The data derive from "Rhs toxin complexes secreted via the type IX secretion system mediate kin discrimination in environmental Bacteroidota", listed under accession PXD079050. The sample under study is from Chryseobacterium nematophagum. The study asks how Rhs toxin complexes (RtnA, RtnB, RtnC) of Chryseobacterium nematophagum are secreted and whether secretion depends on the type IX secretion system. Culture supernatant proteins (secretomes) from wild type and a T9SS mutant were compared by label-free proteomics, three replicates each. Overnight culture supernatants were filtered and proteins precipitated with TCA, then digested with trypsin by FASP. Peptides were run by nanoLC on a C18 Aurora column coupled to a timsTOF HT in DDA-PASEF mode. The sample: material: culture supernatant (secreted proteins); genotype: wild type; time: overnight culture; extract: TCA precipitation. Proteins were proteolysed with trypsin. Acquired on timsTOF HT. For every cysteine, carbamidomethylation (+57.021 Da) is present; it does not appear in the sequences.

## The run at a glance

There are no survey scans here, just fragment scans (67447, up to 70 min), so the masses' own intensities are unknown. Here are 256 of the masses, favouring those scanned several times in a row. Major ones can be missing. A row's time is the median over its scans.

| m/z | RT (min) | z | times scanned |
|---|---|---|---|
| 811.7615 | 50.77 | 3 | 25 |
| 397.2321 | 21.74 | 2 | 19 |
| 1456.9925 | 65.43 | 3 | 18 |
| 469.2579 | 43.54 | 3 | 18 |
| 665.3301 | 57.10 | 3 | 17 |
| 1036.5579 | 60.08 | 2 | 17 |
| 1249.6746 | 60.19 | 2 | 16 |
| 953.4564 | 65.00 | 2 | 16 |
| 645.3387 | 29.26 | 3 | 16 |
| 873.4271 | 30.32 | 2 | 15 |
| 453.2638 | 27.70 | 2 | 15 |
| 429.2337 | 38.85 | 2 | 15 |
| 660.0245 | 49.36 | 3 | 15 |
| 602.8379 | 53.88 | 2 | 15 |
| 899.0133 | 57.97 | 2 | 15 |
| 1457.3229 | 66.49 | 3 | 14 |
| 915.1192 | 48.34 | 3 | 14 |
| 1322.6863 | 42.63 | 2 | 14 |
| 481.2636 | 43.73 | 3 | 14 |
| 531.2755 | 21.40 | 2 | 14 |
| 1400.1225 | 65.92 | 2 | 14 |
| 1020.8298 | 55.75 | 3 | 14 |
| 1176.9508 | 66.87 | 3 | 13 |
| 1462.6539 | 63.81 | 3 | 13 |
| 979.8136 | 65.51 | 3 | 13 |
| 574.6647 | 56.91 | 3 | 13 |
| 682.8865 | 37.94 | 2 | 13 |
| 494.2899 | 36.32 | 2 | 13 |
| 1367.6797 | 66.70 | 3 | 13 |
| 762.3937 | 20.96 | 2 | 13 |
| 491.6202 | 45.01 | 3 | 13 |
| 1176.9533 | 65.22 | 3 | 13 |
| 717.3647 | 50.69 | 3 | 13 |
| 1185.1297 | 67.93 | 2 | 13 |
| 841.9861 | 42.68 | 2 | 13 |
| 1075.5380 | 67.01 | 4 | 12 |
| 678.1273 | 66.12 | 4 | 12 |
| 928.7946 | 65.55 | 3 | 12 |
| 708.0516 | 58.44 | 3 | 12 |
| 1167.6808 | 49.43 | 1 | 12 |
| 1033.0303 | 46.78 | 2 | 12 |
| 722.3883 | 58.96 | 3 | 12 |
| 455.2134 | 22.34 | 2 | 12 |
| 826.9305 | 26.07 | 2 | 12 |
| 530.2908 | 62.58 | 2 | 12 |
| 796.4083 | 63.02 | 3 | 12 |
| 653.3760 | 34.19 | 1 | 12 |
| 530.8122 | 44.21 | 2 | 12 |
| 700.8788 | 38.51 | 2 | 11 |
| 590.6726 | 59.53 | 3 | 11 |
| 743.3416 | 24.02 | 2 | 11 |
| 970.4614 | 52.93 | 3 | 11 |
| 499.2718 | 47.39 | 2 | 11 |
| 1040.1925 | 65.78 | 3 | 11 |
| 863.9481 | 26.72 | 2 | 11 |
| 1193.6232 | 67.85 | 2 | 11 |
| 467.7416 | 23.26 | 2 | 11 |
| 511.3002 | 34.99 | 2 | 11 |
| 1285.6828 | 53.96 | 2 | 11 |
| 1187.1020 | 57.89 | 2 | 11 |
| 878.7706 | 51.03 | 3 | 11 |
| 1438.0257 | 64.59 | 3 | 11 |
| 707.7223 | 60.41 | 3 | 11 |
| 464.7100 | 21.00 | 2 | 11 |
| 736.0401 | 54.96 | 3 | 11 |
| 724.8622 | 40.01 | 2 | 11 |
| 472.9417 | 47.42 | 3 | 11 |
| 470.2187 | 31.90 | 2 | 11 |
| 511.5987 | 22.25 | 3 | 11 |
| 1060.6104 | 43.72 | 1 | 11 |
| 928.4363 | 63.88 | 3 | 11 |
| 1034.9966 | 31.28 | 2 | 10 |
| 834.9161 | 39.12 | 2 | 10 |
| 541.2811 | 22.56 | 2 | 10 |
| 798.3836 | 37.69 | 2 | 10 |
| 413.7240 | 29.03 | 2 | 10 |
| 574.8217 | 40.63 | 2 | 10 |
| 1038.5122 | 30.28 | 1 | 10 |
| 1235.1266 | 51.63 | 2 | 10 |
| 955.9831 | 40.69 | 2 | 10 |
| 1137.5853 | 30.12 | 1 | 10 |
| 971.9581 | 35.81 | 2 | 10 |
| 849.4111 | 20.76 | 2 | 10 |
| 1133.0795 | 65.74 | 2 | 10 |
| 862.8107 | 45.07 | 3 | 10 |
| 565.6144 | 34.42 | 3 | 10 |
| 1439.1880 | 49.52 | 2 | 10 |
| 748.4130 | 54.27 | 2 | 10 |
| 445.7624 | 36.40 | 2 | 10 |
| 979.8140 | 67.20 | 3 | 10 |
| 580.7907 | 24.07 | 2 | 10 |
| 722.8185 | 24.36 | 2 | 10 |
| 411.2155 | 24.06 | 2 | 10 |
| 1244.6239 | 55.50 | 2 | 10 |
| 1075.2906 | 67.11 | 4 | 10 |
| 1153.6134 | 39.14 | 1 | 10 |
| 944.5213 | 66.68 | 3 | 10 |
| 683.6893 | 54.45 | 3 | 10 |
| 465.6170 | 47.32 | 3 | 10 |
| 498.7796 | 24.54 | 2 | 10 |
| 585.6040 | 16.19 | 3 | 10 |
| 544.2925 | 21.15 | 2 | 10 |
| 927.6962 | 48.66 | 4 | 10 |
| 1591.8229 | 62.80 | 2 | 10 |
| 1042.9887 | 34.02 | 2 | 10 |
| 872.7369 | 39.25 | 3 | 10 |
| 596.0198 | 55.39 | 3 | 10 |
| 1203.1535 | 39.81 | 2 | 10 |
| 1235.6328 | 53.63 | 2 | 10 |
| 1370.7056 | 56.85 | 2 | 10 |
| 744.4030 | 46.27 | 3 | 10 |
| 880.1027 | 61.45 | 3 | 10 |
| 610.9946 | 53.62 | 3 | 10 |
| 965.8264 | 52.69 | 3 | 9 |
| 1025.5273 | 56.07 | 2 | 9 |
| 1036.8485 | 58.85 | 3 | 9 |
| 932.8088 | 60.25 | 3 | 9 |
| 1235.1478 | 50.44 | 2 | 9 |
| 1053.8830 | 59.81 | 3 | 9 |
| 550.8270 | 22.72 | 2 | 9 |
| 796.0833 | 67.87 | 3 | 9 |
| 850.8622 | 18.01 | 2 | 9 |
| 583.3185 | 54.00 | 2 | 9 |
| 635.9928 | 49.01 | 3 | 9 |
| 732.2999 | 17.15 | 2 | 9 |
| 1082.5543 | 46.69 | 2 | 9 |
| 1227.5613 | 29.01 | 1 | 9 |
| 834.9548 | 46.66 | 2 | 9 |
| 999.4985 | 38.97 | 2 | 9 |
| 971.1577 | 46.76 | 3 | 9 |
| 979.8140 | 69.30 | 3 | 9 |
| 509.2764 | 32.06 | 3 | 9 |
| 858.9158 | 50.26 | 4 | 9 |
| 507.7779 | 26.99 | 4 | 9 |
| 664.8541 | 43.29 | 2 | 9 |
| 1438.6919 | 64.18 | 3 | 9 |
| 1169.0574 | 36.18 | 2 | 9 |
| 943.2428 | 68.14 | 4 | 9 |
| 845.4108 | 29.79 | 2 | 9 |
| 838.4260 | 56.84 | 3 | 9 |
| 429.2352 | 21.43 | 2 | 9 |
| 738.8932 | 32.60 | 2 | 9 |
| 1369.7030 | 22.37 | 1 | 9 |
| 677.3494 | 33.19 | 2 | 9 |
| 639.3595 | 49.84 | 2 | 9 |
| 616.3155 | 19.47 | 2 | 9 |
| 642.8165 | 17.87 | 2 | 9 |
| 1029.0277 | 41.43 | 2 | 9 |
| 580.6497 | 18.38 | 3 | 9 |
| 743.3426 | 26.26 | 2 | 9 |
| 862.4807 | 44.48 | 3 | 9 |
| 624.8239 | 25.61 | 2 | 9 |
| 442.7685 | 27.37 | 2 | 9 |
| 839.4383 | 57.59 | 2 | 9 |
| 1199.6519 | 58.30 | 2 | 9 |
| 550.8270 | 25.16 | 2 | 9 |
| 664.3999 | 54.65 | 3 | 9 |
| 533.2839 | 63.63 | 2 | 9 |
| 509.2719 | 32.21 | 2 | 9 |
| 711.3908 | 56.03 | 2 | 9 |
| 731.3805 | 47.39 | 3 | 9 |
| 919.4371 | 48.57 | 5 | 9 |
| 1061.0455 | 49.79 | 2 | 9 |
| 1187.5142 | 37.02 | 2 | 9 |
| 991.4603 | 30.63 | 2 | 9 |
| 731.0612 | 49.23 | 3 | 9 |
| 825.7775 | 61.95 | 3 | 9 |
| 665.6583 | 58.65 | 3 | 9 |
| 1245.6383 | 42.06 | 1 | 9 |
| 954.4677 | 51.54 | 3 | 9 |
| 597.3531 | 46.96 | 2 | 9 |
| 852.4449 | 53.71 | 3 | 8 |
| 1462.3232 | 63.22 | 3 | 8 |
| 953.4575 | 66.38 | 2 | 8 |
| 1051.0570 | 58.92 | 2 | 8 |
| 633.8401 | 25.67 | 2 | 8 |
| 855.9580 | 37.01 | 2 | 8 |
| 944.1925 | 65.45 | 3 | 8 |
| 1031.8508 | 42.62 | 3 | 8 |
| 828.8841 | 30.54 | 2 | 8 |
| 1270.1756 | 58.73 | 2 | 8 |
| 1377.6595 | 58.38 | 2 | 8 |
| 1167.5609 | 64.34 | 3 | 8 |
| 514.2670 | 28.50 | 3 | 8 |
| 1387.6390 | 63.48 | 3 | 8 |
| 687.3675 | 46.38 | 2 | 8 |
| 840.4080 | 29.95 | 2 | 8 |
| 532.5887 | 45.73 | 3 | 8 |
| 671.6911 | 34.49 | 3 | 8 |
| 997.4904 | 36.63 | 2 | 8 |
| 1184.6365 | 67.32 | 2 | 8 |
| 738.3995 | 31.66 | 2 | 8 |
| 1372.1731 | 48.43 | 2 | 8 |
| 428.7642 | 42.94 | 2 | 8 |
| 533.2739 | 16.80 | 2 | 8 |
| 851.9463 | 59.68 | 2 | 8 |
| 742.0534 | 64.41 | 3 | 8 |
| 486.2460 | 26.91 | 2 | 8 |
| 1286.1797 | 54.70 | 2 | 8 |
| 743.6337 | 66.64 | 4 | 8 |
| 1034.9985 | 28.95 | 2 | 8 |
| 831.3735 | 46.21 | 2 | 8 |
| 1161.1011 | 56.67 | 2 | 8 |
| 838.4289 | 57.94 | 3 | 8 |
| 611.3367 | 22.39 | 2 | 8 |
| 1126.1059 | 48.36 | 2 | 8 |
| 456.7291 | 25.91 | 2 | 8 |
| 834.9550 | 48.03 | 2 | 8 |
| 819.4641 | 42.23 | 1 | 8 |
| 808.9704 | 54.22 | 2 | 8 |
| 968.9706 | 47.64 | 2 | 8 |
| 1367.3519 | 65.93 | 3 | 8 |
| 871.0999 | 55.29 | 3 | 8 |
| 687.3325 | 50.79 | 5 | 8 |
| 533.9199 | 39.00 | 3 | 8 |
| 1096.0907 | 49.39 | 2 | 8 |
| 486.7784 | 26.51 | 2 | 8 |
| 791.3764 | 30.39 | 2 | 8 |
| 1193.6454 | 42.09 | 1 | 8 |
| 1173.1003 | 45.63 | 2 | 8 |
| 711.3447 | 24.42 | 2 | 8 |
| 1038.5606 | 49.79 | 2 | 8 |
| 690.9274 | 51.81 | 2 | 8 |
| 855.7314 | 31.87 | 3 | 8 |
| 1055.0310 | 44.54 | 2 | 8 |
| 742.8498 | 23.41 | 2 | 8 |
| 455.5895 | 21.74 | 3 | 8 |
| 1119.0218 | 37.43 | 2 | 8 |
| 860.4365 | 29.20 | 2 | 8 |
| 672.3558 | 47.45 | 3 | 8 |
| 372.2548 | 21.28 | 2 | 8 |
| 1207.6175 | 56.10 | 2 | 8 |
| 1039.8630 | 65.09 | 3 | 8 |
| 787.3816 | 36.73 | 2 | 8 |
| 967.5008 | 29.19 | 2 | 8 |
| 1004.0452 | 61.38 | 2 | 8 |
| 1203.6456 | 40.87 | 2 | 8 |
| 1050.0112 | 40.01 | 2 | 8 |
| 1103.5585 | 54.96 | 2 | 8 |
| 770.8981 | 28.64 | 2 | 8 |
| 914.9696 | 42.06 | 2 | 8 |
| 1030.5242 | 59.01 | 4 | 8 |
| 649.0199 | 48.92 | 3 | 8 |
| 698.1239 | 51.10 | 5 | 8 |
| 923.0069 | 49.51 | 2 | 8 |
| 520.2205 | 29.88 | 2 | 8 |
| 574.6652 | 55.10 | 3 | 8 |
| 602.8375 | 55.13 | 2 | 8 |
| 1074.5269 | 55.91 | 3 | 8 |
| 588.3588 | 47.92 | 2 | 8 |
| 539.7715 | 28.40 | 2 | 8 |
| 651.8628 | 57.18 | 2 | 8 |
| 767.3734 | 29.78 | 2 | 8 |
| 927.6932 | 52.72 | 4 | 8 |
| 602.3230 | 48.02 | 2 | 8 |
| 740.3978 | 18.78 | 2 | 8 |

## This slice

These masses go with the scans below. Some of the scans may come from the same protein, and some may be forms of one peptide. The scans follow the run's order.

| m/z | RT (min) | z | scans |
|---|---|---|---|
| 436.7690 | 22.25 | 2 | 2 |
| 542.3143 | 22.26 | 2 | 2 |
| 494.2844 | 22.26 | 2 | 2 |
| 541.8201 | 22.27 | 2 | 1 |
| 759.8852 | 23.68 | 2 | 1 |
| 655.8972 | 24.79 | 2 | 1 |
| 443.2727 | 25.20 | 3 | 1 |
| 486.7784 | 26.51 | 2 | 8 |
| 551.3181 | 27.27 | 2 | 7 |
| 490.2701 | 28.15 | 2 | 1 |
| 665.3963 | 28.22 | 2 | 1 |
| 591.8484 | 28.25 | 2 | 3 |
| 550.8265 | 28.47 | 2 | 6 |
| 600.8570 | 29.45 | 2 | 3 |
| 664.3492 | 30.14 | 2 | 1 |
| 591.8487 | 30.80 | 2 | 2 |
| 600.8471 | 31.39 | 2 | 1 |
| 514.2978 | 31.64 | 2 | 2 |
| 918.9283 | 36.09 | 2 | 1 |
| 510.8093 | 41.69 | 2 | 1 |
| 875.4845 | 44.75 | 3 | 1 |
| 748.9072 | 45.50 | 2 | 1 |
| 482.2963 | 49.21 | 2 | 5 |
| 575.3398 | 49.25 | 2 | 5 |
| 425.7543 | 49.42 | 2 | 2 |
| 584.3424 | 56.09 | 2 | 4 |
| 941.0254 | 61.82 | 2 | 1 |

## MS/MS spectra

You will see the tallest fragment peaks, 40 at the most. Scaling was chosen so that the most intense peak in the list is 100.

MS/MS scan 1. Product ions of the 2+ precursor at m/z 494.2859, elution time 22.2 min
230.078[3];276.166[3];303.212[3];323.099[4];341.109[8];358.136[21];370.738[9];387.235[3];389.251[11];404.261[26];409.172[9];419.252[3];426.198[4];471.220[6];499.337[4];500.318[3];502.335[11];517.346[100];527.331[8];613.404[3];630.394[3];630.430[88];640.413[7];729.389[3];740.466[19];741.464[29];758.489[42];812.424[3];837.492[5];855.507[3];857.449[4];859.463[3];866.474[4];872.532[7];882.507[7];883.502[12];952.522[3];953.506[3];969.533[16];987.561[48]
Best hit: DNQIITRK
Probability: 99%
Could also be: none
From: T9SS C-terminal target domain-containing protein (D1632_04965, A0A3M7LFJ5)
Peak labels: 303.212 -> y2, 404.261 -> y3, 517.346 -> y4, 630.430 -> y5, 758.489 -> y6, 872.532 -> y7, 230.078 -> b2, 358.136 -> b3, 471.220 -> b4, 387.235 -> y3-NH3, 499.337 -> y4-H2O, 500.318 -> y4-NH3, 613.404 -> y5-NH3, 741.464 -> y6-NH3, 370.738 -> y6-H2O 2+, 855.507 -> y7-NH3, 341.109 -> b3-NH3, 987.561 -> precursor

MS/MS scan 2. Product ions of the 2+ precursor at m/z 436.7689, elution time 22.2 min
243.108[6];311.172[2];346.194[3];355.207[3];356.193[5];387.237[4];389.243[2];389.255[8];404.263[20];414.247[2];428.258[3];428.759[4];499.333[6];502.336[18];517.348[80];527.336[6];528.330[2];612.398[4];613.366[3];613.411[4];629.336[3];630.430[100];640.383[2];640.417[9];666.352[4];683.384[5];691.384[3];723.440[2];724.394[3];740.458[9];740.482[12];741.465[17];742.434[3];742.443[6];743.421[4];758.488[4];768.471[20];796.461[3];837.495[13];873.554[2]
Best hit: NQLITRK
Probability: 50%
Could also be: NQIITRK - 50%
The I/L forms fit the peaks equally well.
From: T9SS C-terminal target domain-containing protein (D1632_04965, A0A3M7LFJ5)
Peak labels (first sequence): 404.263 -> y3, 517.348 -> y4, 630.430 -> y5, 758.488 -> y6, 243.108 -> b2, 356.193 -> b3, 387.237 -> y3-NH3, 499.333 -> y4-H2O, 613.411 -> y5-NH3, 740.482 -> y6-H2O, 741.465 -> y6-NH3, 355.207 -> b6-NH3 2+, 428.258 -> precursor-NH3 2+

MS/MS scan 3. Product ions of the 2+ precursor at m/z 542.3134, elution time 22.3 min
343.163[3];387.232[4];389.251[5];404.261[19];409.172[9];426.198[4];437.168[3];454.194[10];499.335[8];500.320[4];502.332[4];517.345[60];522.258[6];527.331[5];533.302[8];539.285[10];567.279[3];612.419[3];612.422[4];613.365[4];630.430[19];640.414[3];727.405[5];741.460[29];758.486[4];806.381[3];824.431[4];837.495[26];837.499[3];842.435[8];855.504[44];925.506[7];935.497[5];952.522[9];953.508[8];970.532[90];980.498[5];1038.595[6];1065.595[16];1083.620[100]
Compared with scan 1, this peptide measures about 96.05 Da heavier. Recurring here: that scan's y3, y4, y5 and y6. Shifted by that mass: that scan's b3 to 454.194 (b4 here), b4 to 567.279 (b5 here).
Best hit: IDN(-nh3)QIITRK
Probability: 65%
Could also be: IDNQ(-nh3)IITRK - 10%
Same sequence; the site is what is uncertain.
From: T9SS C-terminal target domain-containing protein (D1632_04965, A0A3M7LFJ5), if the peptide is right
Peak labels (first sequence): 404.261 -> y3, 517.345 -> y4, 630.430 -> y5, 758.486 -> y6, 855.504 -> y7, 970.532 -> y8, 454.194 -> b4, 567.279 -> b5, 387.232 -> y3-NH3, 499.335 -> y4-H2O, 500.320 -> y4-NH3, 612.419 -> y5-H2O, 741.460 -> y6-NH3, 837.495 -> y7-H2O, 952.522 -> y8-H2O, 953.508 -> y8-NH3, 437.168 -> b4-NH3, 426.198 -> a4, 539.285 -> a5, 533.302 -> precursor-H2O 2+, 1083.620 -> precursor

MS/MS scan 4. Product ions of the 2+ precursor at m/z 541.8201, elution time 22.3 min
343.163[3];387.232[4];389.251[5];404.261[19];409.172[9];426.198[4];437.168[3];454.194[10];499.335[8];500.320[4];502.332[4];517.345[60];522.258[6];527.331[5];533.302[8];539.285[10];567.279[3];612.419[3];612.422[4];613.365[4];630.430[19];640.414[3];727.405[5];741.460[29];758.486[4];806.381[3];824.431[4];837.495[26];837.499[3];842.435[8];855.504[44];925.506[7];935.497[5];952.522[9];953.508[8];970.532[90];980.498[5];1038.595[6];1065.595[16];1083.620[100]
Relative to scan 1, the neutral mass is about 95.07 Da heavier. Shared peaks include scan 1's y3, y4, y5 and y6.
Best hit: ID(-h2o)NQIITRK
Probability: 80%
Could also be: none
From: T9SS C-terminal target domain-containing protein (D1632_04965, A0A3M7LFJ5), if the peptide is right
Peak labels: 404.261 -> y3, 517.345 -> y4, 630.430 -> y5, 758.486 -> y6, 387.232 -> y3-NH3, 499.335 -> y4-H2O, 500.320 -> y4-NH3, 612.419 -> y5-H2O, 741.460 -> y6-NH3, 855.504 -> y7-NH3, 952.522 -> y8-NH3, 533.302 -> precursor-NH3 2+

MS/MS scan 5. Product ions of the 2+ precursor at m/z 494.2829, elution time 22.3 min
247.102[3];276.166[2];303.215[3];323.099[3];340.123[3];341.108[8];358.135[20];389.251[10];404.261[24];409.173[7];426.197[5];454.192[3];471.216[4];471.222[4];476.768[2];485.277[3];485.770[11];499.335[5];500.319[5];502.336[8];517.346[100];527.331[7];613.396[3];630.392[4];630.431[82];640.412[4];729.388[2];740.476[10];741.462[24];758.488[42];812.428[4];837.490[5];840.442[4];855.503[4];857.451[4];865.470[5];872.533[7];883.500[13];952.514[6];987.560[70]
The same precursor as scan 1 and at about the same time. Recurring here: that scan's b3, b4, y2, y3, y4, y5, y6 and y7.
Best hit: DNQIITRK
Probability: 99%
Could also be: none
From: T9SS C-terminal target domain-containing protein (D1632_04965, A0A3M7LFJ5)
Peak labels: 303.215 -> y2, 404.261 -> y3, 517.346 -> y4, 630.431 -> y5, 758.488 -> y6, 872.533 -> y7, 358.135 -> b3, 471.222 -> b4, 499.335 -> y4-H2O, 500.319 -> y4-NH3, 740.476 -> y6-H2O, 741.462 -> y6-NH3, 855.503 -> y7-NH3, 340.123 -> b3-H2O, 341.108 -> b3-NH3, 454.192 -> b4-NH3, 485.277 -> precursor-H2O 2+, 485.770 -> precursor-NH3 2+, 987.560 -> precursor

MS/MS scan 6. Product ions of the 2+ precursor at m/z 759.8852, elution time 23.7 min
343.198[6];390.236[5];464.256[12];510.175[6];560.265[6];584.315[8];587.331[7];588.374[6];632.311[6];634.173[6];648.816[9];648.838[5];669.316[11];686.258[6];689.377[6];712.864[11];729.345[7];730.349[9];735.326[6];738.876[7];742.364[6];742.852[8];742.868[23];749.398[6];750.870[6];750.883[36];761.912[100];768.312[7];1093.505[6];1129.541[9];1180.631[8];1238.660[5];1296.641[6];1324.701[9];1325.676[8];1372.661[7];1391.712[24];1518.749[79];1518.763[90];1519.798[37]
Best hit: GHSGSNYIDVVDKK
Probability: 90%
Could also be: none
From: Uncharacterized protein (D1632_15610, A0A3M7L888)
Peak labels: 390.236 -> y3, 588.374 -> y5, 1180.631 -> y10, 1324.701 -> y12, 1129.541 -> b11, 1372.661 -> b13, 686.258 -> b7-NH3, 750.870 -> precursor-H2O 2+, 1518.763 -> precursor

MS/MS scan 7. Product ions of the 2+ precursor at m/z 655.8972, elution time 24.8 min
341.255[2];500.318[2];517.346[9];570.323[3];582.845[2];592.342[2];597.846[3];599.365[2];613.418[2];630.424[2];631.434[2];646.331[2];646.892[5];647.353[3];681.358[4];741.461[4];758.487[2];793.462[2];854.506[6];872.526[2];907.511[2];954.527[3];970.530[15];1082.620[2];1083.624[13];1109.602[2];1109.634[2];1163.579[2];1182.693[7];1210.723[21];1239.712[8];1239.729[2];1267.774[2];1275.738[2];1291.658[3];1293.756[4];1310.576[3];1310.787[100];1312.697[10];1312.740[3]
Best hit: VKIDN(-nh3)QIITRK
Probability: 45%
Could also be: VKIDNQ(-nh3)IITRK - 20%
Same sequence; the site is what is uncertain.
From: T9SS C-terminal target domain-containing protein (D1632_04965, A0A3M7LFJ5), if the peptide is right
Peak labels (first sequence): 517.346 -> y4, 630.424 -> y5, 758.487 -> y6, 970.530 -> y8, 1083.624 -> y9, 341.255 -> b3, 681.358 -> b6, 907.511 -> b8, 582.845 -> b10 2+, 500.318 -> y4-NH3, 741.461 -> y6-NH3, 597.846 -> y10-NH3 2+, 646.892 -> precursor-H2O 2+, 1310.787 -> precursor

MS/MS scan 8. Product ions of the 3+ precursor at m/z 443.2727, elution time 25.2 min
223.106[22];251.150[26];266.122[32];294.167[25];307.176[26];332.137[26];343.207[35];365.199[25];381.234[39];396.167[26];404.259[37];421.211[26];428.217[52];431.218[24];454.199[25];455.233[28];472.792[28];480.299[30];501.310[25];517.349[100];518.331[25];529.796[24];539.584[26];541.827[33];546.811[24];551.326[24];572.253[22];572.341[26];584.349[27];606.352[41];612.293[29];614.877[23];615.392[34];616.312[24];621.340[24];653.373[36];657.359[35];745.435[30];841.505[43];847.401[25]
Best hit: VKIDNQIITRK
Probability: 90%
Could also be: none
From: T9SS C-terminal target domain-containing protein (D1632_04965, A0A3M7LFJ5)
Peak labels: 404.259 -> y3, 517.349 -> y4, 614.877 -> y10 2+, 541.827 -> y9-H2O 2+, 606.352 -> y10-NH3 2+

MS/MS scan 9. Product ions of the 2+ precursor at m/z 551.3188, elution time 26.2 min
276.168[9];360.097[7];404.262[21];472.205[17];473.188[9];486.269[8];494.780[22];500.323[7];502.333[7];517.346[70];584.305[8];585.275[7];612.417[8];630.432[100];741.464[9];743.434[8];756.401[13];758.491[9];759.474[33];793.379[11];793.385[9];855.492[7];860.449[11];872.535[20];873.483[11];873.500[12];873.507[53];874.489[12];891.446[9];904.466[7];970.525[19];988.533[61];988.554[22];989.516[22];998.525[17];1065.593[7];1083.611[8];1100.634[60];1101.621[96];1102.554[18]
Relative to scan 1, the neutral mass is about 114.07 Da heavier. The peaks in common include scan 1's y3, y4 and y5. Moved by the same mass: scan 1's b3 to 472.205 (b4 here).
Best hit: IDNQ(deam)IITRK
Probability: 75%
Could also be: IDN(deam)QIITRK - 20%
Same sequence; the site is what is uncertain.
From: T9SS C-terminal target domain-containing protein (D1632_04965, A0A3M7LFJ5)
Peak labels (first sequence): 404.262 -> y3, 517.346 -> y4, 630.432 -> y5, 759.474 -> y6, 873.507 -> y7, 988.533 -> y8, 494.780 -> y8 2+, 472.205 -> b4, 500.323 -> y4-NH3, 612.417 -> y5-H2O, 741.464 -> y6-H2O, 970.525 -> y8-H2O, 486.269 -> y8-NH3 2+, 1101.621 -> precursor

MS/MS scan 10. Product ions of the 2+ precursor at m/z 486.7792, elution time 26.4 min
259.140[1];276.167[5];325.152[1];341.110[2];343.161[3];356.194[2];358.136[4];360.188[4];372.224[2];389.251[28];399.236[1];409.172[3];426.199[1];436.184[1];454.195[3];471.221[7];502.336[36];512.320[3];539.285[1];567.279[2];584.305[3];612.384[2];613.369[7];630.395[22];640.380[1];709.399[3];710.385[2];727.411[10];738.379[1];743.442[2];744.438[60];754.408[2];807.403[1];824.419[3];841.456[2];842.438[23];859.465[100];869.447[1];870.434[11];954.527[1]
Best hit: IDNQIITR
Probability: 99%
Could also be: none
From: T9SS C-terminal target domain-containing protein (D1632_04965, A0A3M7LFJ5)
Peak labels: 276.167 -> y2, 389.251 -> y3, 502.336 -> y4, 630.395 -> y5, 744.438 -> y6, 859.465 -> y7, 343.161 -> b3, 471.221 -> b4, 584.305 -> b5, 259.140 -> y2-NH3, 372.224 -> y3-NH3, 612.384 -> y5-H2O, 613.369 -> y5-NH3, 727.411 -> y6-NH3, 841.456 -> y7-H2O, 842.438 -> y7-NH3, 325.152 -> b3-H2O, 454.195 -> b4-NH3, 567.279 -> b5-NH3, 356.194 -> internal NQI, 358.136 -> internal DNQ

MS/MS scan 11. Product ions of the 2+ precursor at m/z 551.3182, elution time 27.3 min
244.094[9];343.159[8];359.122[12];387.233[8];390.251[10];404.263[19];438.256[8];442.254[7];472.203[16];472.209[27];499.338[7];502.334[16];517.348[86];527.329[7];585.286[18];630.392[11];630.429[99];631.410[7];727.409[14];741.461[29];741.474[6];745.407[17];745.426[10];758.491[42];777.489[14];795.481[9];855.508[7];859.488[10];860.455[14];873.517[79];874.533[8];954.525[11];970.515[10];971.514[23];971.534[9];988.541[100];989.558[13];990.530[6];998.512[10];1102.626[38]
Relative to scan 1, the neutral mass is about 114.06 Da heavier. Shared peaks include scan 1's y3, y4, y5 and y6. Shifted by that mass: that scan's b3 to 472.203 (b4 here), b4 to 585.286 (b5 here).
Best hit: IDN(deam)QIITRK
Probability: 90%
Could also be: IDNQ(deam)IITRK - 10%
Same sequence; the site is what is uncertain.
From: T9SS C-terminal target domain-containing protein (D1632_04965, A0A3M7LFJ5)
Peak labels (first sequence): 404.263 -> y3, 517.348 -> y4, 630.429 -> y5, 758.491 -> y6, 873.517 -> y7, 988.541 -> y8, 472.203 -> b4, 585.286 -> b5, 387.233 -> y3-NH3, 499.338 -> y4-H2O, 741.461 -> y6-NH3, 855.508 -> y7-H2O, 971.514 -> y8-NH3, 244.094 -> internal N(deam)Q, 359.122 -> internal DN(deam)Q

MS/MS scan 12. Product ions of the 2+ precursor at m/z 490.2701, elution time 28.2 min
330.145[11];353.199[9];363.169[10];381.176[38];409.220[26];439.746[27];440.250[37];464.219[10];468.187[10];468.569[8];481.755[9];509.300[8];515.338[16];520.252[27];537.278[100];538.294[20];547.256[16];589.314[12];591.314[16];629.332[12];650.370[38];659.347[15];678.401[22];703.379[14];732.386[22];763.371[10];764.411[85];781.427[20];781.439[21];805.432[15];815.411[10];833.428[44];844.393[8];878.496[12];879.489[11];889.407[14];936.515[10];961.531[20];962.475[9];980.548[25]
Best hit: TPSRFPFK
Probability: 80%
Could also be: none
From: Uncharacterized protein (D1632_15610, A0A3M7L888), if the peptide is right
Peak labels: 538.294 -> y4, 781.439 -> y6, 878.496 -> y7, 439.746 -> y7 2+, 589.314 -> b5, 833.428 -> b7, 764.411 -> y6-NH3, 815.411 -> b7-H2O, 805.432 -> a7, 481.755 -> precursor-NH3 2+, 732.386 -> internal PSRFPF

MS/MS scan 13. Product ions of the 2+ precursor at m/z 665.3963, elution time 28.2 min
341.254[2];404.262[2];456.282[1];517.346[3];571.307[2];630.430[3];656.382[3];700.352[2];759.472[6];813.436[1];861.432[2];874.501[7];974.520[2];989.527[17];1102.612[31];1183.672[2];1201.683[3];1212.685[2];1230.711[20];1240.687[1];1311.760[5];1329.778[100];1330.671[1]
Against scan 11, the neutral mass is about 228.16 Da heavier. Recurring here: that scan's y3, y4 and y5. Shifted by that mass: scan 11's b4 to 700.352 (b6 here), b5 to 813.436 (b7 here).
Best hit: VKIDN(deam)Q(deam)IITRK
Probability: 99%
Could also be: none
From: T9SS C-terminal target domain-containing protein (D1632_04965, A0A3M7LFJ5)
Peak labels: 404.262 -> y3, 517.346 -> y4, 630.430 -> y5, 759.472 -> y6, 874.501 -> y7, 989.527 -> y8, 1102.612 -> y9, 1230.711 -> y10, 341.254 -> b3, 456.282 -> b4, 571.307 -> b5, 700.352 -> b6, 813.436 -> b7, 1183.672 -> b10, 1212.685 -> y10-H2O, 656.382 -> precursor-H2O 2+, 1329.778 -> precursor

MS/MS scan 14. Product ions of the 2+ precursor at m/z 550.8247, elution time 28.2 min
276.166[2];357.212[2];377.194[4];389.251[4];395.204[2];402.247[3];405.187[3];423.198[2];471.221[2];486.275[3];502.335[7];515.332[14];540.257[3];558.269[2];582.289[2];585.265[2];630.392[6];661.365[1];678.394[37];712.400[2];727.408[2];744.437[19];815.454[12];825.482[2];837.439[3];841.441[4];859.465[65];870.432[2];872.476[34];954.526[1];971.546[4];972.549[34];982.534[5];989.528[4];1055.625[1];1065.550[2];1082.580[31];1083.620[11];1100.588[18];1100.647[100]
Against scan 10, this peptide measures about 128.09 Da heavier. Shared peaks include scan 10's y2, y3, y4, y5, y6 and y7. Shifted by that mass: that scan's b5 to 712.400 (b6 here).
Best hit: KIDNQIITR
Probability: 99%
Could also be: none
From: T9SS C-terminal target domain-containing protein (D1632_04965, A0A3M7LFJ5)
Peak labels: 276.166 -> y2, 389.251 -> y3, 502.335 -> y4, 630.392 -> y5, 744.437 -> y6, 859.465 -> y7, 972.549 -> y8, 357.212 -> b3, 712.400 -> b6, 825.482 -> b7, 727.408 -> y6-NH3, 582.289 -> b5-NH3, 1100.647 -> precursor, 471.221 -> internal IDNQ

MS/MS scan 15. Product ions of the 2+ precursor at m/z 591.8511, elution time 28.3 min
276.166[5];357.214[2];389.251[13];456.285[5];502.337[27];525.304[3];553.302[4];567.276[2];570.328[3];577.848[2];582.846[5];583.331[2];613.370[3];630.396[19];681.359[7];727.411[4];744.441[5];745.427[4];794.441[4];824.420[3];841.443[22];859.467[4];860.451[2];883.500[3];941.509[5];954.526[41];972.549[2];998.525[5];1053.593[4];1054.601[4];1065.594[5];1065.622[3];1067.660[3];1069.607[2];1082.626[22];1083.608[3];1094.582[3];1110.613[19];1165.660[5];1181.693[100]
Best hit: no peptide assigned

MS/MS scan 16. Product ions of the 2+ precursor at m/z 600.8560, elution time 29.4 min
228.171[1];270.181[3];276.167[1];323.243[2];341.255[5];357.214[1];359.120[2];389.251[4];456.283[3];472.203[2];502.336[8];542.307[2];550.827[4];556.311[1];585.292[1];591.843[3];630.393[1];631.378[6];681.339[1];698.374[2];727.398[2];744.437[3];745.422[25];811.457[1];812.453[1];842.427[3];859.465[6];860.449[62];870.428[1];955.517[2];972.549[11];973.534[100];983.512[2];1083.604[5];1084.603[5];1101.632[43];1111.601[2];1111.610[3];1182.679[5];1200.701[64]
Against scan 13, this peptide measures about 129.08 Da lighter. The peaks in common include scan 13's b3 and b4. Shifted by that mass: scan 13's y7 to 745.422 (y6 here), y8 to 860.449 (y7 here), y9 to 973.534 (y8 here), y10 to 1101.632 (y9 here).
Best hit: VKIDNQ(deam)IITR
Probability: 80%
Could also be: VKIDN(deam)QIITR - 15%
Same sequence; the site is what is uncertain.
From: T9SS C-terminal target domain-containing protein (D1632_04965, A0A3M7LFJ5)
Peak labels (first sequence): 276.167 -> y2, 389.251 -> y3, 502.336 -> y4, 631.378 -> y5, 745.422 -> y6, 860.449 -> y7, 973.534 -> y8, 1101.632 -> y9, 228.171 -> b2, 341.255 -> b3, 456.283 -> b4, 812.453 -> b7, 955.517 -> y8-H2O, 1084.603 -> y9-NH3, 542.307 -> y9-H2O 2+, 323.243 -> b3-H2O, 591.843 -> precursor-H2O 2+, 1200.701 -> precursor, 357.214 -> internal KID, 359.120 -> internal DNQ(deam), 472.203 -> internal IDNQ(deam)

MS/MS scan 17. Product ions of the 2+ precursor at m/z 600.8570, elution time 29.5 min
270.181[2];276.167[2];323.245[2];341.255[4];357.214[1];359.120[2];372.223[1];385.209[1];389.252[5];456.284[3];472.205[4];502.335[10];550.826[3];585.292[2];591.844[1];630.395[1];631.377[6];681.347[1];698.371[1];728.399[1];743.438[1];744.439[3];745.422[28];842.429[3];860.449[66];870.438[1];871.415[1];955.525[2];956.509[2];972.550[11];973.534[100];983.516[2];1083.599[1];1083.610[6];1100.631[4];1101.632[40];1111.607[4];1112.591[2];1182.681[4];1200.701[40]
Against scan 13, this peptide measures about 129.08 Da lighter. The peaks in common include scan 13's b3 and b4. Shifted by that mass: that scan's y7 to 745.422 (y6 here), y8 to 860.449 (y7 here), y9 to 973.534 (y8 here), y10 to 1101.632 (y9 here).
Best hit: VKIDNQ(deam)IITR
Probability: 85%
Could also be: VKIDN(deam)QIITR - 15%
Same sequence; the site is what is uncertain.
From: T9SS C-terminal target domain-containing protein (D1632_04965, A0A3M7LFJ5)
Peak labels (first sequence): 276.167 -> y2, 389.252 -> y3, 502.335 -> y4, 631.377 -> y5, 745.422 -> y6, 860.449 -> y7, 973.534 -> y8, 1101.632 -> y9, 341.255 -> b3, 456.284 -> b4, 372.223 -> y3-NH3, 728.399 -> y6-NH3, 955.525 -> y8-H2O, 956.509 -> y8-NH3, 1083.610 -> y9-H2O, 323.245 -> b3-H2O, 591.844 -> precursor-H2O 2+, 1200.701 -> precursor, 357.214 -> internal KID, 359.120 -> internal DNQ(deam), 472.205 -> internal IDNQ(deam)

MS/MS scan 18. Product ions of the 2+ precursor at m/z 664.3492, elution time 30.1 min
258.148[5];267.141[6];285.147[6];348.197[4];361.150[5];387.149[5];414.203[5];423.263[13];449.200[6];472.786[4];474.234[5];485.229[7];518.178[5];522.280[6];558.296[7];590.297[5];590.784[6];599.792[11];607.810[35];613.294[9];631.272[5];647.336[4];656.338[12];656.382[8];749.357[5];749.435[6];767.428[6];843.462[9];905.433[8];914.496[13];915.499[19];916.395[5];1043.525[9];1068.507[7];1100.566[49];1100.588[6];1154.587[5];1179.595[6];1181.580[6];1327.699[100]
Best hit: LNGEAYKEYLK
Probability: 99%
Could also be: none
From: Uncharacterized protein (D1632_15610, A0A3M7L888)
Peak labels: 423.263 -> y3, 843.462 -> y6, 914.496 -> y7, 1043.525 -> y8, 522.280 -> y8 2+, 1100.566 -> y9, 607.810 -> y10 2+, 414.203 -> b4, 485.229 -> b5, 905.433 -> b8, 1068.507 -> b9, 1181.580 -> b10, 267.141 -> b3-H2O, 631.272 -> b6-NH3, 1327.699 -> precursor, 258.148 -> internal KE

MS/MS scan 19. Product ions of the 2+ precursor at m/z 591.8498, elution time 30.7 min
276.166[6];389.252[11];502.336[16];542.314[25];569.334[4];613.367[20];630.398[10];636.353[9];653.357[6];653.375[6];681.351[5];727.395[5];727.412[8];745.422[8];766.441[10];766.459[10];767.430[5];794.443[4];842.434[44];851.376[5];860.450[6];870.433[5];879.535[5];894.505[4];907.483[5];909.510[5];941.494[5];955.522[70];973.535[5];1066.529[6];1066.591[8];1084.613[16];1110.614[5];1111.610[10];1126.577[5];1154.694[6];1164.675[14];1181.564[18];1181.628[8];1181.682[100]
Against scan 17, this peptide measures about 18.01 Da lighter. The peaks in common include scan 17's y2, y3 and y4. Moved by the same mass: that scan's y6 to 727.412, y7 to 842.434, y8 to 955.522.
Best hit: VKIDN(-nh3)QIITR
Probability: 65%
Could also be: VKIDNQ(-nh3)IITR - 10%
Same sequence; the site is what is uncertain.
From: T9SS C-terminal target domain-containing protein (D1632_04965, A0A3M7LFJ5), if the peptide is right
Peak labels (first sequence): 276.166 -> y2, 389.252 -> y3, 502.336 -> y4, 630.398 -> y5, 727.412 -> y6, 842.434 -> y7, 955.522 -> y8, 542.314 -> y9 2+, 681.351 -> b6, 794.443 -> b7, 613.367 -> y5-NH3, 1066.591 -> y9-NH3

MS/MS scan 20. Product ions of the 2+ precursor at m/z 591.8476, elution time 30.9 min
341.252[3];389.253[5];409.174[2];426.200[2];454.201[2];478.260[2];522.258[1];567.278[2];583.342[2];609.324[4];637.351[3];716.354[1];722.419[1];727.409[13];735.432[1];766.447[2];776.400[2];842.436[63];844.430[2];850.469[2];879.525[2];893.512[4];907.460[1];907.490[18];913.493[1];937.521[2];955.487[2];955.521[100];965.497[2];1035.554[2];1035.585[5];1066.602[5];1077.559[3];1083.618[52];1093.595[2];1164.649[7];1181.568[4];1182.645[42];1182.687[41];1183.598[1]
Against scan 17, the neutral mass is about 18.02 Da lighter. Recurring here: that scan's b3 and y3. Moved by the same mass: scan 17's y6 to 727.409, y7 to 842.436, y8 to 955.521, y9 to 1083.618.
Best hit: VKIDN(-nh3)QIITR
Probability: 50%
Could also be: VKIDNQ(-nh3)IITR - 20%
Same sequence; the site is what is uncertain.
From: T9SS C-terminal target domain-containing protein (D1632_04965, A0A3M7LFJ5), if the peptide is right
Peak labels (first sequence): 389.253 -> y3, 727.409 -> y6, 842.436 -> y7, 955.521 -> y8, 478.260 -> y8 2+, 1083.618 -> y9, 341.252 -> b3, 937.521 -> y8-H2O, 1066.602 -> y9-NH3, 1182.687 -> precursor

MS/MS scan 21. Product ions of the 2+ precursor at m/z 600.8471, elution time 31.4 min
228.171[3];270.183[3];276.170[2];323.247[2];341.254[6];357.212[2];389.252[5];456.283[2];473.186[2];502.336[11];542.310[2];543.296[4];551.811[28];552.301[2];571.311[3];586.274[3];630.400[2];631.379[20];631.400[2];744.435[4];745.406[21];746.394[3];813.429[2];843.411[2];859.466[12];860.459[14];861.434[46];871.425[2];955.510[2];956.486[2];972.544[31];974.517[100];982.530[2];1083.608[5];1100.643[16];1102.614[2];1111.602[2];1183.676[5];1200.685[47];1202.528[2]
Best hit: VKIDNQIITR via the M+1 peak
Probability: 90%
Could also be: none
From: T9SS C-terminal target domain-containing protein (D1632_04965, A0A3M7LFJ5)
Peak labels: 276.170 -> y2, 389.252 -> y3, 502.336 -> y4, 630.400 -> y5, 744.435 -> y6, 859.466 -> y7, 972.544 -> y8, 1100.643 -> y9, 228.171 -> b2, 341.254 -> b3, 456.283 -> b4, 1083.608 -> y9-NH3, 542.310 -> y9-NH3 2+, 323.247 -> b3-H2O, 357.212 -> internal KID, 631.400 -> y5 isotope

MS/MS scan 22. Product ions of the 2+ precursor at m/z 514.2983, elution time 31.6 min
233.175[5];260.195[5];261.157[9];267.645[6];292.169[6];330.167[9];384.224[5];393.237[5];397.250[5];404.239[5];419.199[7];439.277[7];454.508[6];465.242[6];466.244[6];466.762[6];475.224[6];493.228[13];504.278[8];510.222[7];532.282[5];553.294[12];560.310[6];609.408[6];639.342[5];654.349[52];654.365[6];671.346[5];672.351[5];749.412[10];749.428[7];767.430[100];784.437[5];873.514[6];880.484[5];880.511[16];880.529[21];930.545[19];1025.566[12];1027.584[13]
Best hit: FLLTDYKK
Probability: 95%
Could also be: none
From: Uncharacterized protein (D1632_15610, A0A3M7L888)
Peak labels: 553.294 -> y4, 654.349 -> y5, 767.430 -> y6, 384.224 -> y6 2+, 880.511 -> y7, 261.157 -> b2, 749.412 -> y6-H2O, 1027.584 -> precursor, 330.167 -> internal LTD, 493.228 -> internal LTDY

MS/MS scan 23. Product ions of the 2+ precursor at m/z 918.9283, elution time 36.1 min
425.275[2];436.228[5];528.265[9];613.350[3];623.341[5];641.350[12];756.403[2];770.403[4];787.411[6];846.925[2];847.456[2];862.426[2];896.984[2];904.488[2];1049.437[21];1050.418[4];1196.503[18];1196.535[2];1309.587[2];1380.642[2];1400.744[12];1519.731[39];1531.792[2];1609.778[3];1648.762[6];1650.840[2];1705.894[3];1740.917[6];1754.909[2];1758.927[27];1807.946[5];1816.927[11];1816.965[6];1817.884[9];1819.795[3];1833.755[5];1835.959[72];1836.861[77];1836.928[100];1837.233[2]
Best hit: TSEPLIFPEEHYCSK
Probability: 90%
Could also be: none
From: Uncharacterized protein (D1632_15610, A0A3M7L888)
Peak labels: 1049.437 -> y8, 1196.503 -> y9, 1309.587 -> y10, 1519.731 -> y12, 1648.762 -> y13, 528.265 -> b5, 641.350 -> b6, 623.341 -> b6-H2O, 770.403 -> b7-H2O

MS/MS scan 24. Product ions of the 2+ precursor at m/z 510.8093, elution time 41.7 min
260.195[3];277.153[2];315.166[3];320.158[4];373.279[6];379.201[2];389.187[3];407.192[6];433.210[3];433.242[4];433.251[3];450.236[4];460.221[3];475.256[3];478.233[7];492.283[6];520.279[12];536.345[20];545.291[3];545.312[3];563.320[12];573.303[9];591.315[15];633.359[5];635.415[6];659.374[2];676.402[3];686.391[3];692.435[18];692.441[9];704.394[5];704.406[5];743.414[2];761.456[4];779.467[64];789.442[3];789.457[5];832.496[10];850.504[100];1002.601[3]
Best hit: GIASGVYLLK
Probability: 99%
Could also be: none
From: T9SS C-terminal target domain-containing protein (D1632_04965, A0A3M7LFJ5)
Peak labels: 260.195 -> y2, 373.279 -> y3, 536.345 -> y4, 635.415 -> y5, 692.435 -> y6, 779.467 -> y7, 850.504 -> y8, 761.456 -> y7-H2O, 832.496 -> y8-H2O, 743.414 -> b8-H2O, 277.153 -> internal YL, 315.166 -> internal ASGV, 320.158 -> internal GVY, 407.192 -> internal SGVY, 433.242 -> internal GVYL

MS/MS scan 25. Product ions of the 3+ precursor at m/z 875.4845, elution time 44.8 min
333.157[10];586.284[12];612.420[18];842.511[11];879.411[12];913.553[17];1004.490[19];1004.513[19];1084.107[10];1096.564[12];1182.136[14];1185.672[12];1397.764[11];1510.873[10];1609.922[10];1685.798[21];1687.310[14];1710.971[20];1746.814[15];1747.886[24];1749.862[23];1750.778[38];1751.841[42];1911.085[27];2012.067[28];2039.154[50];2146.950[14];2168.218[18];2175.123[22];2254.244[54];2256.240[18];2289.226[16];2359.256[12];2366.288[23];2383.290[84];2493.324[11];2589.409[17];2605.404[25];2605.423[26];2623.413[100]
Best hit: LQESQGATVTVINVGDVATEPVIRK
Probability: 99%
Could also be: none
From: Electron transfer flavoprotein subunit beta (D1631_11605, A0A3M7TG19)
Peak labels: 612.420 -> y5, 842.511 -> y7, 913.553 -> y8, 1397.764 -> y13, 1510.873 -> y14, 1609.922 -> y15, 1710.971 -> y16, 1911.085 -> y18, 2039.154 -> y20, 1084.107 -> y21 2+, 2254.244 -> y22, 2383.290 -> y23, 586.284 -> b5, 2366.288 -> y23-NH3, 2493.324 -> y24-H2O, 1096.564 -> b11-H2O

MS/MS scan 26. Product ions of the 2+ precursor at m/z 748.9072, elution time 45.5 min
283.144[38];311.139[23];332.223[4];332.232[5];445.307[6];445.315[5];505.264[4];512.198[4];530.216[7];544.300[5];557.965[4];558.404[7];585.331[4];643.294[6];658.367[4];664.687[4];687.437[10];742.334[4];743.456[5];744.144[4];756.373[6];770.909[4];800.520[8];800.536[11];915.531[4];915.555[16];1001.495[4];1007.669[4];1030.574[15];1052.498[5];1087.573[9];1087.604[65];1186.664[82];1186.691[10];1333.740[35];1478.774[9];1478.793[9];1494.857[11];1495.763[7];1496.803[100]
Best hit: YFVGDDLELLKGK
Probability: 99%
Could also be: none
From: Uncharacterized protein (D1632_15610, A0A3M7L888)
Peak labels: 332.232 -> y3, 445.315 -> y4, 558.404 -> y5, 687.437 -> y6, 800.520 -> y7, 915.555 -> y8, 1030.574 -> y9, 1087.604 -> y10, 544.300 -> y10 2+, 1186.664 -> y11, 1333.740 -> y12, 311.139 -> b2, 1052.498 -> b9, 585.331 -> y11-NH3 2+, 658.367 -> y12-H2O 2+, 283.144 -> a2, 1496.803 -> precursor

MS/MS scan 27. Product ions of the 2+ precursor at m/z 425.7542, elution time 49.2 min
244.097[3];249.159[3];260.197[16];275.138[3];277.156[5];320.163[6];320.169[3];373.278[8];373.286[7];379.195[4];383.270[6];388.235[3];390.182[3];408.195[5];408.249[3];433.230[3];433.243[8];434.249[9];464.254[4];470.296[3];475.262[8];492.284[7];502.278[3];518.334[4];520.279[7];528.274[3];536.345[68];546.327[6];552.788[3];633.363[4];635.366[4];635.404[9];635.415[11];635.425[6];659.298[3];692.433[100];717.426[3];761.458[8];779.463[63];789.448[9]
Compared with scan 24, the neutral mass is about 170.11 Da lighter. Shared peaks include that scan's y2, y3, y4, y5, y6 and y7.
Best hit: ASGVYLLK
Probability: 99%
Could also be: none
From: T9SS C-terminal target domain-containing protein (D1632_04965, A0A3M7LFJ5)
Peak labels: 260.197 -> y2, 373.278 -> y3, 536.345 -> y4, 635.415 -> y5, 692.433 -> y6, 779.463 -> y7, 518.334 -> y4-H2O, 761.458 -> y7-H2O, 249.159 -> internal YL-CO, 277.156 -> internal YL, 320.163 -> internal GVY, 433.243 -> internal GVYL

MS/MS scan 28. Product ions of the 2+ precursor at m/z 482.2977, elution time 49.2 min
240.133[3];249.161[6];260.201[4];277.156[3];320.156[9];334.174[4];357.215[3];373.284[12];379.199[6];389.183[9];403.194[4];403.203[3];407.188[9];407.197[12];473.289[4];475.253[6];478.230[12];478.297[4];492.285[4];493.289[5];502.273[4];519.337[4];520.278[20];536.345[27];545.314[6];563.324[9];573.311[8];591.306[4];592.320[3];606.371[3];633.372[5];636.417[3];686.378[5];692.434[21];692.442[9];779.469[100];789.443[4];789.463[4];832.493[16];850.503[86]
Against scan 24, this peptide measures about 57.02 Da lighter. Recurring here: scan 24's y2, y3, y4, y6, y7 and y8.
Best hit: IASGVYLLK
Probability: 99%
Could also be: none
From: T9SS C-terminal target domain-containing protein (D1632_04965, A0A3M7LFJ5)
Peak labels: 260.201 -> y2, 373.284 -> y3, 536.345 -> y4, 692.434 -> y6, 779.469 -> y7, 850.503 -> y8, 591.306 -> b6, 832.493 -> y8-H2O, 573.311 -> b6-H2O, 686.378 -> b7-H2O, 563.324 -> a6, 473.289 -> precursor-H2O 2+, 249.161 -> internal YL-CO, 277.156 -> internal YL

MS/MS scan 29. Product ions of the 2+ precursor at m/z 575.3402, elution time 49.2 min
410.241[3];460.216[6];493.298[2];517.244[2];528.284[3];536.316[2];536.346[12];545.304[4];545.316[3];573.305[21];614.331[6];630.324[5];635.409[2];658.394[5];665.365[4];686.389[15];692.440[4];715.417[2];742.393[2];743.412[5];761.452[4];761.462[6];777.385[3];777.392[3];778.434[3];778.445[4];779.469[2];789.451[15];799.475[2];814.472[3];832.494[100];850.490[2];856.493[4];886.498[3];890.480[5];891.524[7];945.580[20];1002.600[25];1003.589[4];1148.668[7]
Best hit: unidentified

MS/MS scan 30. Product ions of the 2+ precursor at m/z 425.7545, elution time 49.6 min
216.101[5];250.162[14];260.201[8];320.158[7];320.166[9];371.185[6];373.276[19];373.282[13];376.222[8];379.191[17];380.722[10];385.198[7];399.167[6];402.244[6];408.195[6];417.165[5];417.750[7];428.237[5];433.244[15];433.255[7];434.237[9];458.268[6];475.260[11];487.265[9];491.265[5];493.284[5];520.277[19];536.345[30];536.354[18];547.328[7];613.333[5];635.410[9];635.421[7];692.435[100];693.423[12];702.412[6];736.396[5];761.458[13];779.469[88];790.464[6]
The same precursor as scan 27 and at about the same time. Recurring here: scan 27's y2, y3, y4, y5, y6 and y7.
Best hit: ASGVYLLK
Probability: 99%
Could also be: none
From: T9SS C-terminal target domain-containing protein (D1632_04965, A0A3M7LFJ5)
Peak labels: 260.201 -> y2, 373.282 -> y3, 536.345 -> y4, 635.410 -> y5, 692.435 -> y6, 779.469 -> y7, 216.101 -> b3, 761.458 -> y7-H2O, 376.222 -> internal VYL, 433.244 -> internal GVYL

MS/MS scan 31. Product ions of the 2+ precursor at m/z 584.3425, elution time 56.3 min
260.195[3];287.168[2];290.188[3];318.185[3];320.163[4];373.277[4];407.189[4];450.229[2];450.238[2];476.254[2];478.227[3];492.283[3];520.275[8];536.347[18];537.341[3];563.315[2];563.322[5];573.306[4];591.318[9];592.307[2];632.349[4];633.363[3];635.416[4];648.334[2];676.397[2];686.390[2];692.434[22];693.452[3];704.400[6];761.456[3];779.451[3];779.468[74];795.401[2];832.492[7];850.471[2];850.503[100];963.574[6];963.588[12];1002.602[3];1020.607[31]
Against scan 24, this peptide measures about 147.07 Da heavier. Shared peaks include scan 24's y2, y3, y4, y5, y6, y7 and y8.
Best hit: FGIASGVYLLK
Probability: 99%
Could also be: none
From: T9SS C-terminal target domain-containing protein (D1632_04965, A0A3M7LFJ5)
Peak labels: 260.195 -> y2, 373.277 -> y3, 536.347 -> y4, 635.416 -> y5, 692.434 -> y6, 779.468 -> y7, 850.503 -> y8, 963.588 -> y9, 1020.607 -> y10, 318.185 -> b3, 476.254 -> b5, 632.349 -> b7, 795.401 -> b8, 761.456 -> y7-H2O, 832.492 -> y8-H2O, 1002.602 -> y10-H2O, 290.188 -> a3, 320.163 -> internal GVY

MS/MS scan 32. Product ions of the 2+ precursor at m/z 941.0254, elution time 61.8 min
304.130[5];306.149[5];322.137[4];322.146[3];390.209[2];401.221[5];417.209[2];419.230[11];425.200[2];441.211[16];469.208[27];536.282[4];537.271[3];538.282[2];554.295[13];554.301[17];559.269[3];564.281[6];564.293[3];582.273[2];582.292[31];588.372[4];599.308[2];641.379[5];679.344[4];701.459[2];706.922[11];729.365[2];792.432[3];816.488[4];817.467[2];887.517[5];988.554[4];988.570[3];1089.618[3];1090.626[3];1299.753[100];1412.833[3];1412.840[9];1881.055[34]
Best hit: YSAFIPLTTADINLLTK
Probability: 99%
Could also be: none
From: Uncharacterized protein (D1632_15610, A0A3M7L888)
Peak labels: 588.372 -> y5, 701.459 -> y6, 816.488 -> y7, 887.517 -> y8, 988.570 -> y9, 1089.618 -> y10, 1299.753 -> y12, 1412.833 -> y13, 706.922 -> y13 2+, 322.137 -> b3, 469.208 -> b4, 582.292 -> b5, 679.344 -> b6, 792.432 -> b7, 641.379 -> y12-H2O 2+, 304.130 -> b3-H2O, 564.281 -> b5-H2O, 441.211 -> a4, 554.295 -> a5, 419.230 -> internal SAFI, 599.308 -> internal PLTTAD, 1090.626 -> y10 isotope

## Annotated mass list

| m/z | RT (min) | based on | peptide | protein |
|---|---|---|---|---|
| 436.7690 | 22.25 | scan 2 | NQLITRK (I or L uncertain) | T9SS C-terminal target domain-containing protein (A0A3M7LFJ5) |
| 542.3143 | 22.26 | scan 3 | IDN(-nh3)QIITRK (uncertain) | T9SS C-terminal target domain-containing protein (A0A3M7LFJ5), if the peptide is right |
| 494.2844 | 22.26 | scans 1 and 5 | DNQIITRK | T9SS C-terminal target domain-containing protein (A0A3M7LFJ5) |
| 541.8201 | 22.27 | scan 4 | ID(-h2o)NQIITRK (uncertain) | T9SS C-terminal target domain-containing protein (A0A3M7LFJ5), if the peptide is right |
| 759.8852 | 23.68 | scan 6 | GHSGSNYIDVVDKK | Uncharacterized protein (A0A3M7L888) |
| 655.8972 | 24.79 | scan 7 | VKIDN(-nh3)QIITRK (only a guess) | T9SS C-terminal target domain-containing protein (A0A3M7LFJ5), if the peptide is right |
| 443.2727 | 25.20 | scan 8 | VKIDNQIITRK | T9SS C-terminal target domain-containing protein (A0A3M7LFJ5) |
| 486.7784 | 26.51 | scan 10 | IDNQIITR | T9SS C-terminal target domain-containing protein (A0A3M7LFJ5) |
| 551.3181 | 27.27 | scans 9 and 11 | IDN(deam)QIITRK (site uncertain) | T9SS C-terminal target domain-containing protein (A0A3M7LFJ5) |
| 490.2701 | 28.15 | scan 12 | TPSRFPFK (uncertain) | Uncharacterized protein (A0A3M7L888), if the peptide is right |
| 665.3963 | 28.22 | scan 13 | VKIDN(deam)Q(deam)IITRK | T9SS C-terminal target domain-containing protein (A0A3M7LFJ5) |
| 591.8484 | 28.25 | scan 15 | unlabelled | - |
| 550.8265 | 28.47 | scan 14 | KIDNQIITR | T9SS C-terminal target domain-containing protein (A0A3M7LFJ5) |
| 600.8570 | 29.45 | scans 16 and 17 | VKIDNQ(deam)IITR (site uncertain) | T9SS C-terminal target domain-containing protein (A0A3M7LFJ5) |
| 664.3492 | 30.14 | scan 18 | LNGEAYKEYLK | Uncharacterized protein (A0A3M7L888) |
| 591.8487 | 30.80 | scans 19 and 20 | VKIDN(-nh3)QIITR (uncertain) | T9SS C-terminal target domain-containing protein (A0A3M7LFJ5), if the peptide is right |
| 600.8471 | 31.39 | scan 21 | VKIDNQIITR via the M+1 peak | T9SS C-terminal target domain-containing protein (A0A3M7LFJ5) |
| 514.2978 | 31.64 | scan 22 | FLLTDYKK | Uncharacterized protein (A0A3M7L888) |
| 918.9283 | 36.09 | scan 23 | TSEPLIFPEEHYCSK | Uncharacterized protein (A0A3M7L888) |
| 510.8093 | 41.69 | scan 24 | GIASGVYLLK | T9SS C-terminal target domain-containing protein (A0A3M7LFJ5) |
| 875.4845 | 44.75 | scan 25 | LQESQGATVTVINVGDVATEPVIRK | Electron transfer flavoprotein subunit beta (A0A3M7TG19) |
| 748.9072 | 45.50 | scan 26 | YFVGDDLELLKGK | Uncharacterized protein (A0A3M7L888) |
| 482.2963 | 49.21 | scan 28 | IASGVYLLK | T9SS C-terminal target domain-containing protein (A0A3M7LFJ5) |
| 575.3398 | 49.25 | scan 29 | unlabelled | - |
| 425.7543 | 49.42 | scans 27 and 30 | ASGVYLLK | T9SS C-terminal target domain-containing protein (A0A3M7LFJ5) |
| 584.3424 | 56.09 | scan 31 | FGIASGVYLLK | T9SS C-terminal target domain-containing protein (A0A3M7LFJ5) |
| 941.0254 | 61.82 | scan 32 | YSAFIPLTTADINLLTK | Uncharacterized protein (A0A3M7L888) |

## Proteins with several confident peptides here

- Scans 1, 2, 5, 8, 9, 10, 11, 13, 14, 16, 17, 21, 24, 27, 28, 30 and 31: 11 peptides of T9SS C-terminal target domain-containing protein (D1632_04965, A0A3M7LFJ5). These scans cover residues 782-803 of its 806 residues. Scans 3, 4, 7, 19 and 20 may belong here too.
- Scans 6, 18, 22, 23, 26 and 32: 6 peptides of Uncharacterized protein (D1632_15610, A0A3M7L888). These scans cover residues 29-41, 77-98, 134-148, 223-239 and 256-266 of its 273 residues. Scan 12 may belong here too.